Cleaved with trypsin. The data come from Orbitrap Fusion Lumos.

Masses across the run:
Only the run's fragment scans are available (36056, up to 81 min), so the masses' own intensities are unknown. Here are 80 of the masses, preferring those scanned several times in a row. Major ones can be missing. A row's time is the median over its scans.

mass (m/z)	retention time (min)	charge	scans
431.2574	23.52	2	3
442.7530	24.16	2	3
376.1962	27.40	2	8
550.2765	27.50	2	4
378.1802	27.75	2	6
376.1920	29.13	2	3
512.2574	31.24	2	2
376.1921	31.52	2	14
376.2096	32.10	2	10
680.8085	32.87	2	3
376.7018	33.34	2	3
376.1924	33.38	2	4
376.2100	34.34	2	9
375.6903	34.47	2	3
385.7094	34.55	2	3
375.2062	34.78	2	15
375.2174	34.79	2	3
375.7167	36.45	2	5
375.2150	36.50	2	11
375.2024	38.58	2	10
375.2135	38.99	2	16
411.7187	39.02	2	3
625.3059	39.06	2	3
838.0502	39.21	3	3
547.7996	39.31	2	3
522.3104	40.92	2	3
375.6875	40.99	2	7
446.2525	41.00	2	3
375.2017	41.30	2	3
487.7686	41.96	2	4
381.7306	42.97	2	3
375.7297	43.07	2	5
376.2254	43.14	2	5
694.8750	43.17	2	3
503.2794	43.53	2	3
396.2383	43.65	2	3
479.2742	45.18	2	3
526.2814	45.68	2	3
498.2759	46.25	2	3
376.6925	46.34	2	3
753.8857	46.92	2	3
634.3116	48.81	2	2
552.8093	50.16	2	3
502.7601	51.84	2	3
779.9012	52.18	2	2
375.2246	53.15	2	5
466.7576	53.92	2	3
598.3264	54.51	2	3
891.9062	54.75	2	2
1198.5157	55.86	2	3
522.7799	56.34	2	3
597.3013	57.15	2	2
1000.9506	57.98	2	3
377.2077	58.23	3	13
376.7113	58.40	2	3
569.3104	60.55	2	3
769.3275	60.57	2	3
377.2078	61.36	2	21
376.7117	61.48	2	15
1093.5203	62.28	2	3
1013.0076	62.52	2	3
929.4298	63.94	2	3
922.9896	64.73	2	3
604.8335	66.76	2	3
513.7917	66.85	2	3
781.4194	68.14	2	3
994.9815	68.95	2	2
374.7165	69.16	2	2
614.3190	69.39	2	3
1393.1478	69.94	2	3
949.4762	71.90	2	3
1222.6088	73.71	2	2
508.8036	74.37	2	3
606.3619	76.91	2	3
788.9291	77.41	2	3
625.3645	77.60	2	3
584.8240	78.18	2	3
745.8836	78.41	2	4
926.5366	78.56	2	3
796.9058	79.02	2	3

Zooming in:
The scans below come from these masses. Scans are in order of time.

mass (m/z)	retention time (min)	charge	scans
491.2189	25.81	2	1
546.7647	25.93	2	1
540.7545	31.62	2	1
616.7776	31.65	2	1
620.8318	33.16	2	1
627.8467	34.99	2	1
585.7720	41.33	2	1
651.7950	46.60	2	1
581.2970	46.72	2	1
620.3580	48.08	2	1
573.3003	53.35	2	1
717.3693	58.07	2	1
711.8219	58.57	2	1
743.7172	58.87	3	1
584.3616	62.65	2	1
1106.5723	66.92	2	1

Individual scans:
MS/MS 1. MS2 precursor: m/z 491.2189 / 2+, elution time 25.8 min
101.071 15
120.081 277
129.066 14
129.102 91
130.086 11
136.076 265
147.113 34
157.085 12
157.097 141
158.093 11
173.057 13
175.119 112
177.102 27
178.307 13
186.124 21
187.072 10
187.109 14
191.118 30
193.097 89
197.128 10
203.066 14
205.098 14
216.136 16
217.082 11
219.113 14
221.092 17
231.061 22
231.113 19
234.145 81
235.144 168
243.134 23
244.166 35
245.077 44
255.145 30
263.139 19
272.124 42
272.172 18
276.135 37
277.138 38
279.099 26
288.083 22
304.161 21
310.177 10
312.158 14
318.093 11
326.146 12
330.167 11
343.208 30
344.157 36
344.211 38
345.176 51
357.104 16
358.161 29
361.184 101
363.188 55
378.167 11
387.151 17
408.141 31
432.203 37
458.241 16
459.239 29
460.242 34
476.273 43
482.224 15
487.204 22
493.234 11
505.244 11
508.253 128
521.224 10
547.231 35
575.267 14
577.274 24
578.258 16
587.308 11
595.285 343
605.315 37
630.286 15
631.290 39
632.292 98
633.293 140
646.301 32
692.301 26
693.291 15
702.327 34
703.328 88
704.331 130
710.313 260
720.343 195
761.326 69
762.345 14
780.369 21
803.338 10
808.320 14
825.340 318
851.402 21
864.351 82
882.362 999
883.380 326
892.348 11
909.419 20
Assignments: 175.119: y_1 +R; 304.161: y_2 +Q[Deamidated]; 361.184: y_3 +G; 508.253: y_4 +F; 595.285: y_5 +S; 710.313: y_6 +D; 825.340: y_7 +D; 882.362: y_8 +G; 157.097: b_2 +VG; 272.124: b_3 +D; 387.151: b_4 +D; 158.093: y_1-NH3; 344.157: y_3-NH3; 577.274: y_5-H2O; 578.258: y_5-NH3; 692.301: y_6-H2O; 693.291: y_6-NH3; 808.320: y_7-NH3; 864.351: y_8-H2O; 129.102: a_2; 173.057: internal GD; 177.102: internal FG-CO; 187.072: internal GQ[Deamidated]; 203.066: internal DS; 205.098: internal FG; 231.061: internal DD; 288.083: internal GDD; 318.093: internal DDS; 120.081: immonium F
ID: VGDDSFGQ[Deamidated]R
Match confidence: very high, 99%
Alternative assignments: none

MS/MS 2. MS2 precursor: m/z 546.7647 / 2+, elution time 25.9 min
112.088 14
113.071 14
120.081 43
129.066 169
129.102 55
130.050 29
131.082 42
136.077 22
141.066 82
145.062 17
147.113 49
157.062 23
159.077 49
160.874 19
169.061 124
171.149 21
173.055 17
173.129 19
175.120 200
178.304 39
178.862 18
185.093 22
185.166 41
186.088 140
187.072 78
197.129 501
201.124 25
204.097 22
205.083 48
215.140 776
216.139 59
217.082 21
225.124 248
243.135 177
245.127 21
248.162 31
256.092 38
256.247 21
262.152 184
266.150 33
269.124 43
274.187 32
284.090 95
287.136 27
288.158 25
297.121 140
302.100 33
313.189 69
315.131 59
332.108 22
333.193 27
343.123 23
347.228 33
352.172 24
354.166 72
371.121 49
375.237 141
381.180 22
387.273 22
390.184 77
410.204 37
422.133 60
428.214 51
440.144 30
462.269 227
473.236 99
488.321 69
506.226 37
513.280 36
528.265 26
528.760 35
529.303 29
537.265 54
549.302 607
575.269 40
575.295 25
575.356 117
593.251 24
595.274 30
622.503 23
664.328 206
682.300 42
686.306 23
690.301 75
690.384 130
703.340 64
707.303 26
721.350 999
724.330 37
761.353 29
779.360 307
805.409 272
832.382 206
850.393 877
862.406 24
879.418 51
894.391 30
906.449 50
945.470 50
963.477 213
Assignments: 175.120: y_1 +R; 262.152: y_2 +S; 375.237: y_3 +L; 462.269: y_4 +S; 549.302: y_5 +S; 664.328: y_6 +D; 721.350: y_7 +G; 850.393: y_8 +E; 963.477: y_9 +L; 243.135: b_2 +EL; 245.127: y_2-NH3; 266.150: y_5-H2O++; 703.340: y_7-H2O; 352.172: y_7-H2O++; 832.382: y_8-H2O; 945.470: y_9-H2O; 473.236: y_9-H2O++; 225.124: b_2-H2O; 354.166: b_3-H2O; 215.140: a_2; 145.062: internal GD-CO; 159.077: internal EG-CO; 169.061: internal EG-H2O; 173.055: internal GD; 173.129: internal SL-CO; 187.072: internal EG; 201.124: internal SL; 284.090: internal EGD-H2O; 288.158: internal SSL; 302.100: internal EGD; 112.088: immonium R-NH3
ID: ELEGDSSLSR
Match confidence: very high, 99%
Alternative assignments: none
Probable co-eluting peptide: GAGTDDSTLVR (2+, m/z 546.27): 129.066: b_2; 186.088: b_3; 274.187: y_2; 287.136: b_4; 387.273: y_3; 488.321: y_4; 575.356: y_5; 690.384: y_6; 805.409: y_7

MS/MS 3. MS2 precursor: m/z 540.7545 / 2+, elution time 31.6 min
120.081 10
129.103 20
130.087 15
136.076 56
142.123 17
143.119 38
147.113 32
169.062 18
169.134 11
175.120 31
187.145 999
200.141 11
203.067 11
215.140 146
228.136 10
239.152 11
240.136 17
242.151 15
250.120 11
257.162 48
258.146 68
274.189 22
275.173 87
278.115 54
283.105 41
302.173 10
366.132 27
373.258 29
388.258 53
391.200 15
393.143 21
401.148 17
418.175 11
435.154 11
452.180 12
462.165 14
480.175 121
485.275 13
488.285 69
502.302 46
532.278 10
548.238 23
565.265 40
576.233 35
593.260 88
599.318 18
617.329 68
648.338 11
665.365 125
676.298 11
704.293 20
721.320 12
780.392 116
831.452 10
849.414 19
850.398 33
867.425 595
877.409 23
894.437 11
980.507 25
Assignments: 175.120: y_1 +R; 274.189: y_2 +V; 373.258: y_3 +V; 488.285: y_4 +D; 617.329: y_5 +E; 780.392: y_6 +Y; 894.437: y_7 +N; 257.162: y_2-NH3; 599.318: y_5-H2O; 877.409: y_7-NH3; 169.062: b_2-H2O; 283.105: b_3-H2O; 136.076: immonium Y
ID: EGNYEDVVR
Match confidence: very high, 99%
Alternative assignments: none

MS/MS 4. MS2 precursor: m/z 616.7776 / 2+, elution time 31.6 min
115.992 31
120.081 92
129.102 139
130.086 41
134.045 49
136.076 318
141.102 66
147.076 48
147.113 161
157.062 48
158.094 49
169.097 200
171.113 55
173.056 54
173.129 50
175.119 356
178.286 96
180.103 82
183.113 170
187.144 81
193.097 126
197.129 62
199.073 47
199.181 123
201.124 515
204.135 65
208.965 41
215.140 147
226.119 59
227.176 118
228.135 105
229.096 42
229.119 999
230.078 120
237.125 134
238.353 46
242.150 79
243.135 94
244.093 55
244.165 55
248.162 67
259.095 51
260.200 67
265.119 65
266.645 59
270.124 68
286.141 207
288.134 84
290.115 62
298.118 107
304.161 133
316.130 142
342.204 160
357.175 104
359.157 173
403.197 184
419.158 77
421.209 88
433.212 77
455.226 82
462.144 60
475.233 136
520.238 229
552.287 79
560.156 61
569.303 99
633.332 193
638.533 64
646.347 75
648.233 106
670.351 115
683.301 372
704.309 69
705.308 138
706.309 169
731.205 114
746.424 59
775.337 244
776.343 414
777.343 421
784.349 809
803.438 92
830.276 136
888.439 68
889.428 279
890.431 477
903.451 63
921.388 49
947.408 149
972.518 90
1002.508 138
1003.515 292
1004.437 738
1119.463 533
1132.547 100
Assignments: 175.119: y_1 +R; 304.161: y_2 +E; 520.238: y_4 +SE; 683.301: y_5 +Y; 784.349: y_6 +T; 947.408: y_7 +Y; 1004.437: y_8 +G; 1119.463: y_9 +D; 229.119: b_2 +LD; 286.141: b_3 +G; 158.094: y_1-NH3; 201.124: a_2; 136.076: immonium Y
ID: LDGYTYSEER
Match confidence: very high, 99%
Alternative assignments: none

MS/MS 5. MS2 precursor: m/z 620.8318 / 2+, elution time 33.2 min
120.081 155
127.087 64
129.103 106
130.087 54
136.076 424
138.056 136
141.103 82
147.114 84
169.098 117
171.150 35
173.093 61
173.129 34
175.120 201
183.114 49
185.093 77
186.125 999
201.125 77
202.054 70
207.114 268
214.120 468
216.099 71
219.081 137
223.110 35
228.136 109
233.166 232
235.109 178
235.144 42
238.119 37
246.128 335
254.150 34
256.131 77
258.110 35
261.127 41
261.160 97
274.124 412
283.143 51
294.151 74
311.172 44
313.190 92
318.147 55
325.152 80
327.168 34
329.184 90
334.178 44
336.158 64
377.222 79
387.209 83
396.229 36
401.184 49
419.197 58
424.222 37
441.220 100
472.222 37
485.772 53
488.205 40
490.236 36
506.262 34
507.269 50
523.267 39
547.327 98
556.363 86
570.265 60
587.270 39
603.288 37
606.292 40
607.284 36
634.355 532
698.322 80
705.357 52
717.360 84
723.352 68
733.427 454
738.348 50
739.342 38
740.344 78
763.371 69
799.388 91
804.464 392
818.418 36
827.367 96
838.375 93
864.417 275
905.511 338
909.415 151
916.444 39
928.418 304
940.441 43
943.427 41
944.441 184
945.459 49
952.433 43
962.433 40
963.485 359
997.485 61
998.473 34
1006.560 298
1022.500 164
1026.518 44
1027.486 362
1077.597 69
Assignments: 175.120: y_1 +R; 547.327: y_5; 634.355: y_6 +S; 733.427: y_7 +V; 804.464: y_8 +A; 905.511: y_9 +T; 1006.560: y_10 +T; 1077.597: y_11 +A; 235.109: b_2 +YA; 336.158: b_3 +T; 318.147: b_3-H2O; 419.197: b_4-H2O; 490.236: b_5-H2O; 763.371: b_8-H2O; 207.114: a_2; 136.076: immonium Y
ID: YATTAVSSSVVR
Match confidence: very high, 99%
Alternative assignments: none

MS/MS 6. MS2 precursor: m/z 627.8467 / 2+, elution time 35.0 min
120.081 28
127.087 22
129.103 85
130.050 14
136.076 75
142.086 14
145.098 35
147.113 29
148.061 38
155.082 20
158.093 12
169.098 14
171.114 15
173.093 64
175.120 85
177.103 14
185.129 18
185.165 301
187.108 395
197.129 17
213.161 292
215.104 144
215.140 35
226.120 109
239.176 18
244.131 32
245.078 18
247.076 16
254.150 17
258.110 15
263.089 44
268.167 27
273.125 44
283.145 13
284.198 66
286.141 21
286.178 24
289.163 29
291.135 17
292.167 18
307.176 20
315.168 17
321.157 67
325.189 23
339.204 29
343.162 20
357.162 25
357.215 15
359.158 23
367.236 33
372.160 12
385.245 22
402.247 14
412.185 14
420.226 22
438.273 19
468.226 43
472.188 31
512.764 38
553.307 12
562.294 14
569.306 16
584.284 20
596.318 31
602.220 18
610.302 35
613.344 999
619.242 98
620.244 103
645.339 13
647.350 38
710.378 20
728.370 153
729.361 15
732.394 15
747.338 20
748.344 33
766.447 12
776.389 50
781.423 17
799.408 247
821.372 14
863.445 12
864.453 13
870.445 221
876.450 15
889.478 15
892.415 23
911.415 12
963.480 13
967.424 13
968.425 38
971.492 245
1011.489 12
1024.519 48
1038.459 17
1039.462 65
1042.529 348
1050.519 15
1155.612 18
Assignments: 175.120: y_1 +R; 289.163: y_3 +GG; 402.247: y_4 +L; 613.344: y_6 +PN; 307.176: y_6++; 728.370: y_7 +D; 799.408: y_8 +A; 870.445: y_9 +A; 971.492: y_10 +T; 1042.529: y_11 +A; 1155.612: y_12 +I; 213.161: b_2 +VI; 284.198: b_3 +A; 385.245: b_4 +T; 158.093: y_1-NH3; 596.318: y_6-NH3; 1024.519: y_11-H2O; 512.764: y_11-H2O++; 569.306: y_12-H2O++; 367.236: b_4-H2O; 438.273: b_5-H2O; 185.165: a_2; 145.098: internal AT-CO; 155.082: internal AT-H2O; 171.114: internal LG; 173.093: internal AT; 185.129: internal IA; 226.120: internal ATA-H2O; 244.131: internal ATA; 258.110: internal AAD; 268.167: internal IAT-H2O; 286.178: internal IAT; 315.168: internal ATAA; 325.189: internal PNL; 357.215: internal IATA; 359.158: internal TAAD
ID: VIATAADPNLGGR
Match confidence: very high, 99%
Alternative assignments: none

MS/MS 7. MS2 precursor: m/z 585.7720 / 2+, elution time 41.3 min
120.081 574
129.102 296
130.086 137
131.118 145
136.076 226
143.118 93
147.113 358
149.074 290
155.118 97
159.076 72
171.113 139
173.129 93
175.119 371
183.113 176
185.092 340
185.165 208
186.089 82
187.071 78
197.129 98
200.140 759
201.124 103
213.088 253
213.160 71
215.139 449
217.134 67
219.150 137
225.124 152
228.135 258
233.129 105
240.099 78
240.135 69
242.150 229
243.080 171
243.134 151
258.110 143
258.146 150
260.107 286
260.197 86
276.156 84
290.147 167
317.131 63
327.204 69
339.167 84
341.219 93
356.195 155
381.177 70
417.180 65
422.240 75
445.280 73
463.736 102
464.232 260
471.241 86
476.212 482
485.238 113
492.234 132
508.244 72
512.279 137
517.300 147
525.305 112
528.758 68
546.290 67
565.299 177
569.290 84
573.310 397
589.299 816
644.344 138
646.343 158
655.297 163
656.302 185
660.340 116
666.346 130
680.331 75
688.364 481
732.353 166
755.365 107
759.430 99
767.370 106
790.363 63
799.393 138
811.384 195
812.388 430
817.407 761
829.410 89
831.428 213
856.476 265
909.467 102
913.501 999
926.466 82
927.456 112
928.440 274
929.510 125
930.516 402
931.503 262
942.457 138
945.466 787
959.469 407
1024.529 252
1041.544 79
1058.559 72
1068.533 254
Assignments: 147.113: y_1 +K; 276.156: y_2 +E; 492.234: y_4 +SE; 655.297: y_5 +Y; 811.384: y_7 +GV; 213.088: b_2 +DP; 417.180: b_4 +FG; 129.102: y_1-H2O; 130.086: y_1-NH3; 258.146: y_2-H2O; 185.092: a_2; 120.081: immonium F; 136.076: immonium Y
ID: DPFGVYSEEK
Match confidence: high, 90%
Alternative assignments: none

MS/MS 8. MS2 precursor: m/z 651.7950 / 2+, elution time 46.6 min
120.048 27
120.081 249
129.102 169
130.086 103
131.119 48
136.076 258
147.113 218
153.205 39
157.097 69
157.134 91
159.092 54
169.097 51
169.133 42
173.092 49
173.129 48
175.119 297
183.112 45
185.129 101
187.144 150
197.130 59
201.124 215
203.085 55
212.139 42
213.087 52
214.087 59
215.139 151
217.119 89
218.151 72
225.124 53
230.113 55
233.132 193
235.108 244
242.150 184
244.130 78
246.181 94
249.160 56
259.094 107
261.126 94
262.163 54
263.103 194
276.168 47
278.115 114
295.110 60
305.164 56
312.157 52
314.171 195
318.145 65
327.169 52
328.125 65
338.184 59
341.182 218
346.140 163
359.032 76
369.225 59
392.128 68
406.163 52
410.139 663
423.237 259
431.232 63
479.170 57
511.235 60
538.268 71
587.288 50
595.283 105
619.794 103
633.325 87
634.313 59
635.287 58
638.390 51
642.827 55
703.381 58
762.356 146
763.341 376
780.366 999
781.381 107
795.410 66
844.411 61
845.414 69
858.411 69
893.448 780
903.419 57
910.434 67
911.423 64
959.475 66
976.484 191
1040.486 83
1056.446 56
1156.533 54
Assignments: 175.119: y_1 +R; 276.168: y_2 +T; 423.237: y_3 +F; 538.268: y_4 +D; 595.283: y_5 +G; 780.366: y_7 +QG; 893.448: y_8 +I; 1040.486: y_9 +M[Oxidation]; 263.103: b_2 +DF; 410.139: b_3 +M[Oxidation]; 318.145: y_6-NH3++; 762.356: y_7-H2O; 763.341: y_7-NH3; 976.484: y_9-CH4SO; 346.140: b_3-CH4SO; 392.128: b_3-H2O; 587.288: b_5-CH4SO; 235.108: a_2; 619.794: p-CH4SO++; 233.132: internal M[Oxidation]I-CO; 242.150: internal IQ; 261.126: internal M[Oxidation]I; 295.110: internal FM[Oxidation]; 120.081: immonium F
ID: DFM[Oxidation]IQGGDFTR
Match confidence: very high, 99%
Alternative assignments: none

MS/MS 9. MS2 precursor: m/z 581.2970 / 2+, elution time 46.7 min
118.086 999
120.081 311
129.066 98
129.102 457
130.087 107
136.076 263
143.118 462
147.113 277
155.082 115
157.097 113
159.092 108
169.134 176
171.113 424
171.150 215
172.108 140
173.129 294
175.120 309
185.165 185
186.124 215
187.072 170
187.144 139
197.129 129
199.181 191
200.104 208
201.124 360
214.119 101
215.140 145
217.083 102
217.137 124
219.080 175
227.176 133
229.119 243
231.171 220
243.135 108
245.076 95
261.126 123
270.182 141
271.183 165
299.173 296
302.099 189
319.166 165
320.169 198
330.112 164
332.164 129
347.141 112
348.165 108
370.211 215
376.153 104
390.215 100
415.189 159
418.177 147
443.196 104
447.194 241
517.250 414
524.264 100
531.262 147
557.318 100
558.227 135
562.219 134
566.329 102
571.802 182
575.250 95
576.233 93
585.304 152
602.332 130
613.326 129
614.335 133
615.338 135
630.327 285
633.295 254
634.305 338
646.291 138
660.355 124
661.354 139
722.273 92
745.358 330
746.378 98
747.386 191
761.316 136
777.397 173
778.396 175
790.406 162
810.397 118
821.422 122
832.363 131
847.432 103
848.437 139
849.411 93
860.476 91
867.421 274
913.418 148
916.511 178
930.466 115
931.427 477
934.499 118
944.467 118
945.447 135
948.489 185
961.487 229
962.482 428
Assignments: 118.086: y_1 +V; 231.171: y_2 +L; 171.113: b_2 +VA; 299.173: b_3 +Q; 370.211: b_4 +A; 517.250: b_5 +M[Oxidation]; 630.327: b_6 +L; 745.358: b_7 +D; 931.427: b_9 +EG; 270.182: y_3-H2O; 566.329: b_6-CH4SO; 810.397: b_8-CH4SO; 867.421: b_9-CH4SO; 913.418: b_9-H2O; 143.118: a_2; 602.332: a_6; 302.099: internal DEG; 332.164: internal AM[Oxidation]L; 347.141: internal QAM[Oxidation]; 376.153: internal M[Oxidation]LD; 418.177: internal AQAM[Oxidation]; 447.194: internal AM[Oxidation]LD
ID: VAQAM[Oxidation]LDEGLV
Match confidence: very high, 99%
Alternative assignments: none

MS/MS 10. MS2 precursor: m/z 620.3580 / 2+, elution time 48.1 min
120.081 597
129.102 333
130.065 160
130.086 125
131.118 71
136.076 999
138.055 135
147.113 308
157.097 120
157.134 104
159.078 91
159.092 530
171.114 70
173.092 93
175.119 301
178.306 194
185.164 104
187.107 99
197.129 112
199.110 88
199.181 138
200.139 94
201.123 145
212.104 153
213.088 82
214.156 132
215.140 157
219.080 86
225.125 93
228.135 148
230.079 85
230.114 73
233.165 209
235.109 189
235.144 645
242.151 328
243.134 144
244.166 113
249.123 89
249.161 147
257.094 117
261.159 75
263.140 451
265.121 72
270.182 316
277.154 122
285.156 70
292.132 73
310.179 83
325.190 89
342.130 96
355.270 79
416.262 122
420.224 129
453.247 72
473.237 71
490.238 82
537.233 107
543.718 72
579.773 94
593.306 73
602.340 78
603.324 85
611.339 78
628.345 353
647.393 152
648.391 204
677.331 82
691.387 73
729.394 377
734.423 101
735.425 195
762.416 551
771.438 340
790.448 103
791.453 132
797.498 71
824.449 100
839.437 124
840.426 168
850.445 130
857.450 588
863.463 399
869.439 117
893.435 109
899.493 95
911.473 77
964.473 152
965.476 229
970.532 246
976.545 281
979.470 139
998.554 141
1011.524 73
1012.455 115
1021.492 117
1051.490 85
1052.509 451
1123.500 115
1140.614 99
Assignments: 175.119: y_1 +R; 416.262: y_3 +QL; 628.345: y_5 +PD; 729.394: y_6 +T; 857.450: y_7 +Q; 970.532: y_8 +I; 157.097: b_2 +VG; 270.182: b_3 +L; 824.449: b_8; 839.437: y_7-H2O; 840.426: y_7-NH3; 420.224: y_7-H2O++; 129.102: a_2
ID: VGLIQTPDQLR
Match confidence: very high, 99%
Alternative assignments: none

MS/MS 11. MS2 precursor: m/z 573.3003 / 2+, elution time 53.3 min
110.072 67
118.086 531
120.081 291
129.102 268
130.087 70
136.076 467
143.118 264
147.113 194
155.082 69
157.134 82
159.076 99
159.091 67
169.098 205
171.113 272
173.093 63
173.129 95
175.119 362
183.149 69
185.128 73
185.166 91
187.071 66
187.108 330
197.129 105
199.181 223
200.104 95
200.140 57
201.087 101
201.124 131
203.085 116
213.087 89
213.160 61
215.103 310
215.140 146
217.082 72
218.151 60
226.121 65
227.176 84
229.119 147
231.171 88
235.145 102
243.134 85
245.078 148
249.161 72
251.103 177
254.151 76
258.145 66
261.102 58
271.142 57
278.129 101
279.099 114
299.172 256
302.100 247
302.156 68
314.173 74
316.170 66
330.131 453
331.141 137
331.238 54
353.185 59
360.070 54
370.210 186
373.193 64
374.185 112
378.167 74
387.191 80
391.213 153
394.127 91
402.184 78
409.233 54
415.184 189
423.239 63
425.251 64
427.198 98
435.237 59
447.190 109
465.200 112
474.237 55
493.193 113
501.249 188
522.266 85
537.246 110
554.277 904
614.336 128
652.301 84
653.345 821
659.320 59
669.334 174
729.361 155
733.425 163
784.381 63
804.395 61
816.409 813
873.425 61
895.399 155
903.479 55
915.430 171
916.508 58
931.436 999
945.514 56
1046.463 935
Relative to scan 9, the neutral mass is about 15.99 Da lighter. Recurring here: that scan's b_2, b_3, b_4, y_1 and y_2. Shifted by that mass: that scan's b_5 to 501.249, b_6 to 614.336, b_7 to 729.361, b_9 to 915.430.
Assignments: 118.086: y_1 +V; 231.171: y_2 +L; 171.113: b_2 +VA; 299.172: b_3 +Q; 370.210: b_4 +A; 501.249: b_5 +M; 614.336: b_6 +L; 729.361: b_7 +D; 915.430: b_9 +EG; 213.160: y_2-H2O; 353.185: b_4-NH3; 143.118: a_2
ID: VAQAMLDEGLV
Match confidence: high, 90%
Alternative assignments: none

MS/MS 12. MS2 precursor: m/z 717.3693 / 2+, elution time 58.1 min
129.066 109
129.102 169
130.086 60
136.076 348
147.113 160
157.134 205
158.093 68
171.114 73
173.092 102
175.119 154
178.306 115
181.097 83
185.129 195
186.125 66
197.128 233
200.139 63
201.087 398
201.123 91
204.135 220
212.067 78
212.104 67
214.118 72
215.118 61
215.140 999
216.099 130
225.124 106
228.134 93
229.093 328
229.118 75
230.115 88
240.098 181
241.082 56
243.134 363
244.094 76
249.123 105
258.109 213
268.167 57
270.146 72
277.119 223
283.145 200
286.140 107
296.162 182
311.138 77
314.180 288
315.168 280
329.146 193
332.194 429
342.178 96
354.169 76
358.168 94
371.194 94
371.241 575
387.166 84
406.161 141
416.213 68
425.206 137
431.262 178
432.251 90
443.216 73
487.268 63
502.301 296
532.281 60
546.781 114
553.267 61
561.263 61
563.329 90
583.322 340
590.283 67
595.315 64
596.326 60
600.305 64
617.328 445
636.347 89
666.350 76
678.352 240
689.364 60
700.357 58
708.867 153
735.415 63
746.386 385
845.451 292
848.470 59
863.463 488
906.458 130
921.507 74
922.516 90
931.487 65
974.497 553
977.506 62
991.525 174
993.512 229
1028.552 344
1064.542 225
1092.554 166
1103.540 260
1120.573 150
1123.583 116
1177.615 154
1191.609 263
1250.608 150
Assignments: 147.113: y_1 +K; 204.135: y_2 +G; 332.194: y_3 +Q; 431.262: y_4 +V; 502.301: y_5 +A; 617.328: y_6 +D; 863.463: y_8 +FV; 991.525: y_9 +Q; 1120.573: y_10 +E; 1191.609: y_11 +A; 243.134: b_2 +EI; 443.216: b_4 +AE; 129.102: y_1-H2O; 130.086: y_1-NH3; 186.125: y_2-H2O; 315.168: y_3-NH3; 600.305: y_6-NH3; 845.451: y_8-H2O; 974.497: y_9-NH3; 1103.540: y_10-NH3; 225.124: b_2-H2O; 296.162: b_3-H2O; 425.206: b_4-H2O; 553.267: b_5-H2O; 215.140: a_2; 286.140: internal VDA; 311.138: internal AEQ-H2O; 329.146: internal AEQ
ID: EIAEQFVDAVQGK
Match confidence: very high, 99%
Alternative assignments: none

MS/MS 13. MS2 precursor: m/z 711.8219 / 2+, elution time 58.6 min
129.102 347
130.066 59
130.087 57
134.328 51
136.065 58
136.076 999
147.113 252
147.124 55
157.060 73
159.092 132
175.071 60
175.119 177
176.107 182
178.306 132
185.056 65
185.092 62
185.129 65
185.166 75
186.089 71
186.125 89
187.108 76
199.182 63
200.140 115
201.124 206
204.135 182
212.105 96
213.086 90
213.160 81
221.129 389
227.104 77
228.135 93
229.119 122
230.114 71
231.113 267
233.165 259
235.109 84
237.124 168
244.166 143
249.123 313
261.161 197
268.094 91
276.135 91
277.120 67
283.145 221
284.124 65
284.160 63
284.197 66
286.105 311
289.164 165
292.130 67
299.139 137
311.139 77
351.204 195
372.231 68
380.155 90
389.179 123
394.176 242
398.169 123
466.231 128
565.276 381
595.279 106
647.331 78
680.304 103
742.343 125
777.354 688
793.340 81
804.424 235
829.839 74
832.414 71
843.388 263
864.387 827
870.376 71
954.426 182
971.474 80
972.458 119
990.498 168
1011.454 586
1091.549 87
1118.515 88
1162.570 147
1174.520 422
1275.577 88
Assignments: 175.119: y_1 +R; 289.164: y_3 +GG; 565.276: y_5 +FE; 680.304: y_6 +D; 777.354: y_7 +P; 389.179: y_7++; 864.387: y_8 +S; 1011.454: y_9 +F; 1174.520: y_10 +Y; 1275.577: y_11 +T; 249.123: b_2 +FT; 231.113: b_2-H2O; 394.176: b_3-H2O; 221.129: a_2; 185.092: internal SP; 213.086: internal PD; 235.109: internal FS; 277.120: internal FE; 283.145: internal YF-CO; 311.139: internal YF; 398.169: internal YFS; 136.076: immonium Y
ID: FTYFSPDFEGGR
Match confidence: very high, 99%
Alternative assignments: none

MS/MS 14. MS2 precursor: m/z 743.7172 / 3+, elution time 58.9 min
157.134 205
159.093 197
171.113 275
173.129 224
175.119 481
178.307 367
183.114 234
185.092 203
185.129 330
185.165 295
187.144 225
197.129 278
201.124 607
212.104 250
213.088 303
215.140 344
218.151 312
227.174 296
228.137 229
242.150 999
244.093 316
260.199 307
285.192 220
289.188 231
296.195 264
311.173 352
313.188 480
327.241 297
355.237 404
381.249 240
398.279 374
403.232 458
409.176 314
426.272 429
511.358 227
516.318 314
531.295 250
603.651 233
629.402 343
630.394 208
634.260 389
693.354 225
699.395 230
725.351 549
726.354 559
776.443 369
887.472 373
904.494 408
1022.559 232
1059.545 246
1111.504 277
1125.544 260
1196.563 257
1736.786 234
Assignments: 218.151: y_2 +AK; 289.188: y_3 +A; 403.232: y_4 +N; 516.318: y_5 +L; 629.402: y_6 +L; 776.443: y_7 +M[Oxidation]; 904.494: y_8 +Q; 171.113: b_2 +LG; 242.150: b_3 +A; 355.237: b_4 +L; 426.272: b_5 +A; 1125.544: b_12; 201.124: y_2-NH3; 887.472: y_8-NH3; 327.241: a_4; 398.279: a_5; 313.188: internal GALA
ID: LGALALGPDDSDAQQM[Oxidation]LLNAAK via the M+1 peak
Match confidence: very high, 98%
Alternative assignments: none

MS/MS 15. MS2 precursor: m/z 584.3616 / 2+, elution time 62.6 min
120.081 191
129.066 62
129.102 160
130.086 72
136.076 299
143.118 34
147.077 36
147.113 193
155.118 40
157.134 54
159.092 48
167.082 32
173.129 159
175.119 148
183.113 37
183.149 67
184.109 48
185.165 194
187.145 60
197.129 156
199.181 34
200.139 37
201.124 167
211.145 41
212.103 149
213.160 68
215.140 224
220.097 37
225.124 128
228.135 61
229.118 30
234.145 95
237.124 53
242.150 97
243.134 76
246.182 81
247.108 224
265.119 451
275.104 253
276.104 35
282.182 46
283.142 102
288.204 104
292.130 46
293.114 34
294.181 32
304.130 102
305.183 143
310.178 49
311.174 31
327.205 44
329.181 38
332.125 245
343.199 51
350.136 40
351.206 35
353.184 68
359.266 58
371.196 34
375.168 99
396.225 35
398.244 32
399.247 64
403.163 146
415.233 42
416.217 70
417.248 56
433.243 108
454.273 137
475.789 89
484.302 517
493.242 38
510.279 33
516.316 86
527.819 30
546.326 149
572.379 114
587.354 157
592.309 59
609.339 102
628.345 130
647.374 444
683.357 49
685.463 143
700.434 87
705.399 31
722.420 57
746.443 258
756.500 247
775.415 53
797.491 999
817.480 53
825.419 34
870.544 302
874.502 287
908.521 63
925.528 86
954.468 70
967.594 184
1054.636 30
Assignments: 147.113: y_1 +K; 246.182: y_2 +V; 572.379: y_5 +NIV; 685.463: y_6 +L; 756.500: y_7 +A; 870.544: y_8 +N; 967.594: y_9 +P; 484.302: y_9++; 1054.636: y_10 +S; 527.819: y_10++; 201.124: b_2 +LS; 129.102: y_1-H2O; 130.086: y_1-NH3; 475.789: y_9-NH3++; 183.113: b_2-H2O; 173.129: a_2; 283.142: internal PNA; 327.205: internal NIV; 396.225: internal PNAL
ID: LSPNALNIVVK
Match confidence: very high, 98%
Alternative assignments: none

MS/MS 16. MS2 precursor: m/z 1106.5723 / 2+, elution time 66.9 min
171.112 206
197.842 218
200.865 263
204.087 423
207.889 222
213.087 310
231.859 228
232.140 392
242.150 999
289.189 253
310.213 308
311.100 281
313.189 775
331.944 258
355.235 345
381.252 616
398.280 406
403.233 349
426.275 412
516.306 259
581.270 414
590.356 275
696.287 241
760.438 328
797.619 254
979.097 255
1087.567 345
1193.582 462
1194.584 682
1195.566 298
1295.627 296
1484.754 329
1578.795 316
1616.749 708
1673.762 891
Assignments: 289.189: y_3 +AAK; 403.233: y_4 +N; 516.306: y_5 +L; 760.438: y_7 +ML; 1616.749: y_15; 1673.762: y_16 +G; 171.112: b_2 +LG; 242.150: b_3 +A; 355.235: b_4 +L; 426.275: b_5 +A; 313.189: internal GALA
ID: LGALALGPDDSDAQQMLLNAAK
Match confidence: high, 90%
Alternative assignments: none

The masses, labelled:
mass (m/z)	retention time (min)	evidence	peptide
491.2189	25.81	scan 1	VGDDSFGQ[Deamidated]R
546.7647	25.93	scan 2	ELEGDSSLSR
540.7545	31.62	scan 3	EGNYEDVVR
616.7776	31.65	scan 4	LDGYTYSEER
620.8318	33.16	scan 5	YATTAVSSSVVR
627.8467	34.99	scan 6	VIATAADPNLGGR
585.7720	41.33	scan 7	DPFGVYSEEK
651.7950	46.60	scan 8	DFM[Oxidation]IQGGDFTR
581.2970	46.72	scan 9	VAQAM[Oxidation]LDEGLV
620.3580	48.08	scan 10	VGLIQTPDQLR
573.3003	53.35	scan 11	VAQAMLDEGLV
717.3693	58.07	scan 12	EIAEQFVDAVQGK
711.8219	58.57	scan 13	FTYFSPDFEGGR
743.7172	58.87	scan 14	LGALALGPDDSDAQQM[Oxidation]LLNAAK via the M+1 peak
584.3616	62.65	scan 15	LSPNALNIVVK
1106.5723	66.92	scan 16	LGALALGPDDSDAQQMLLNAAK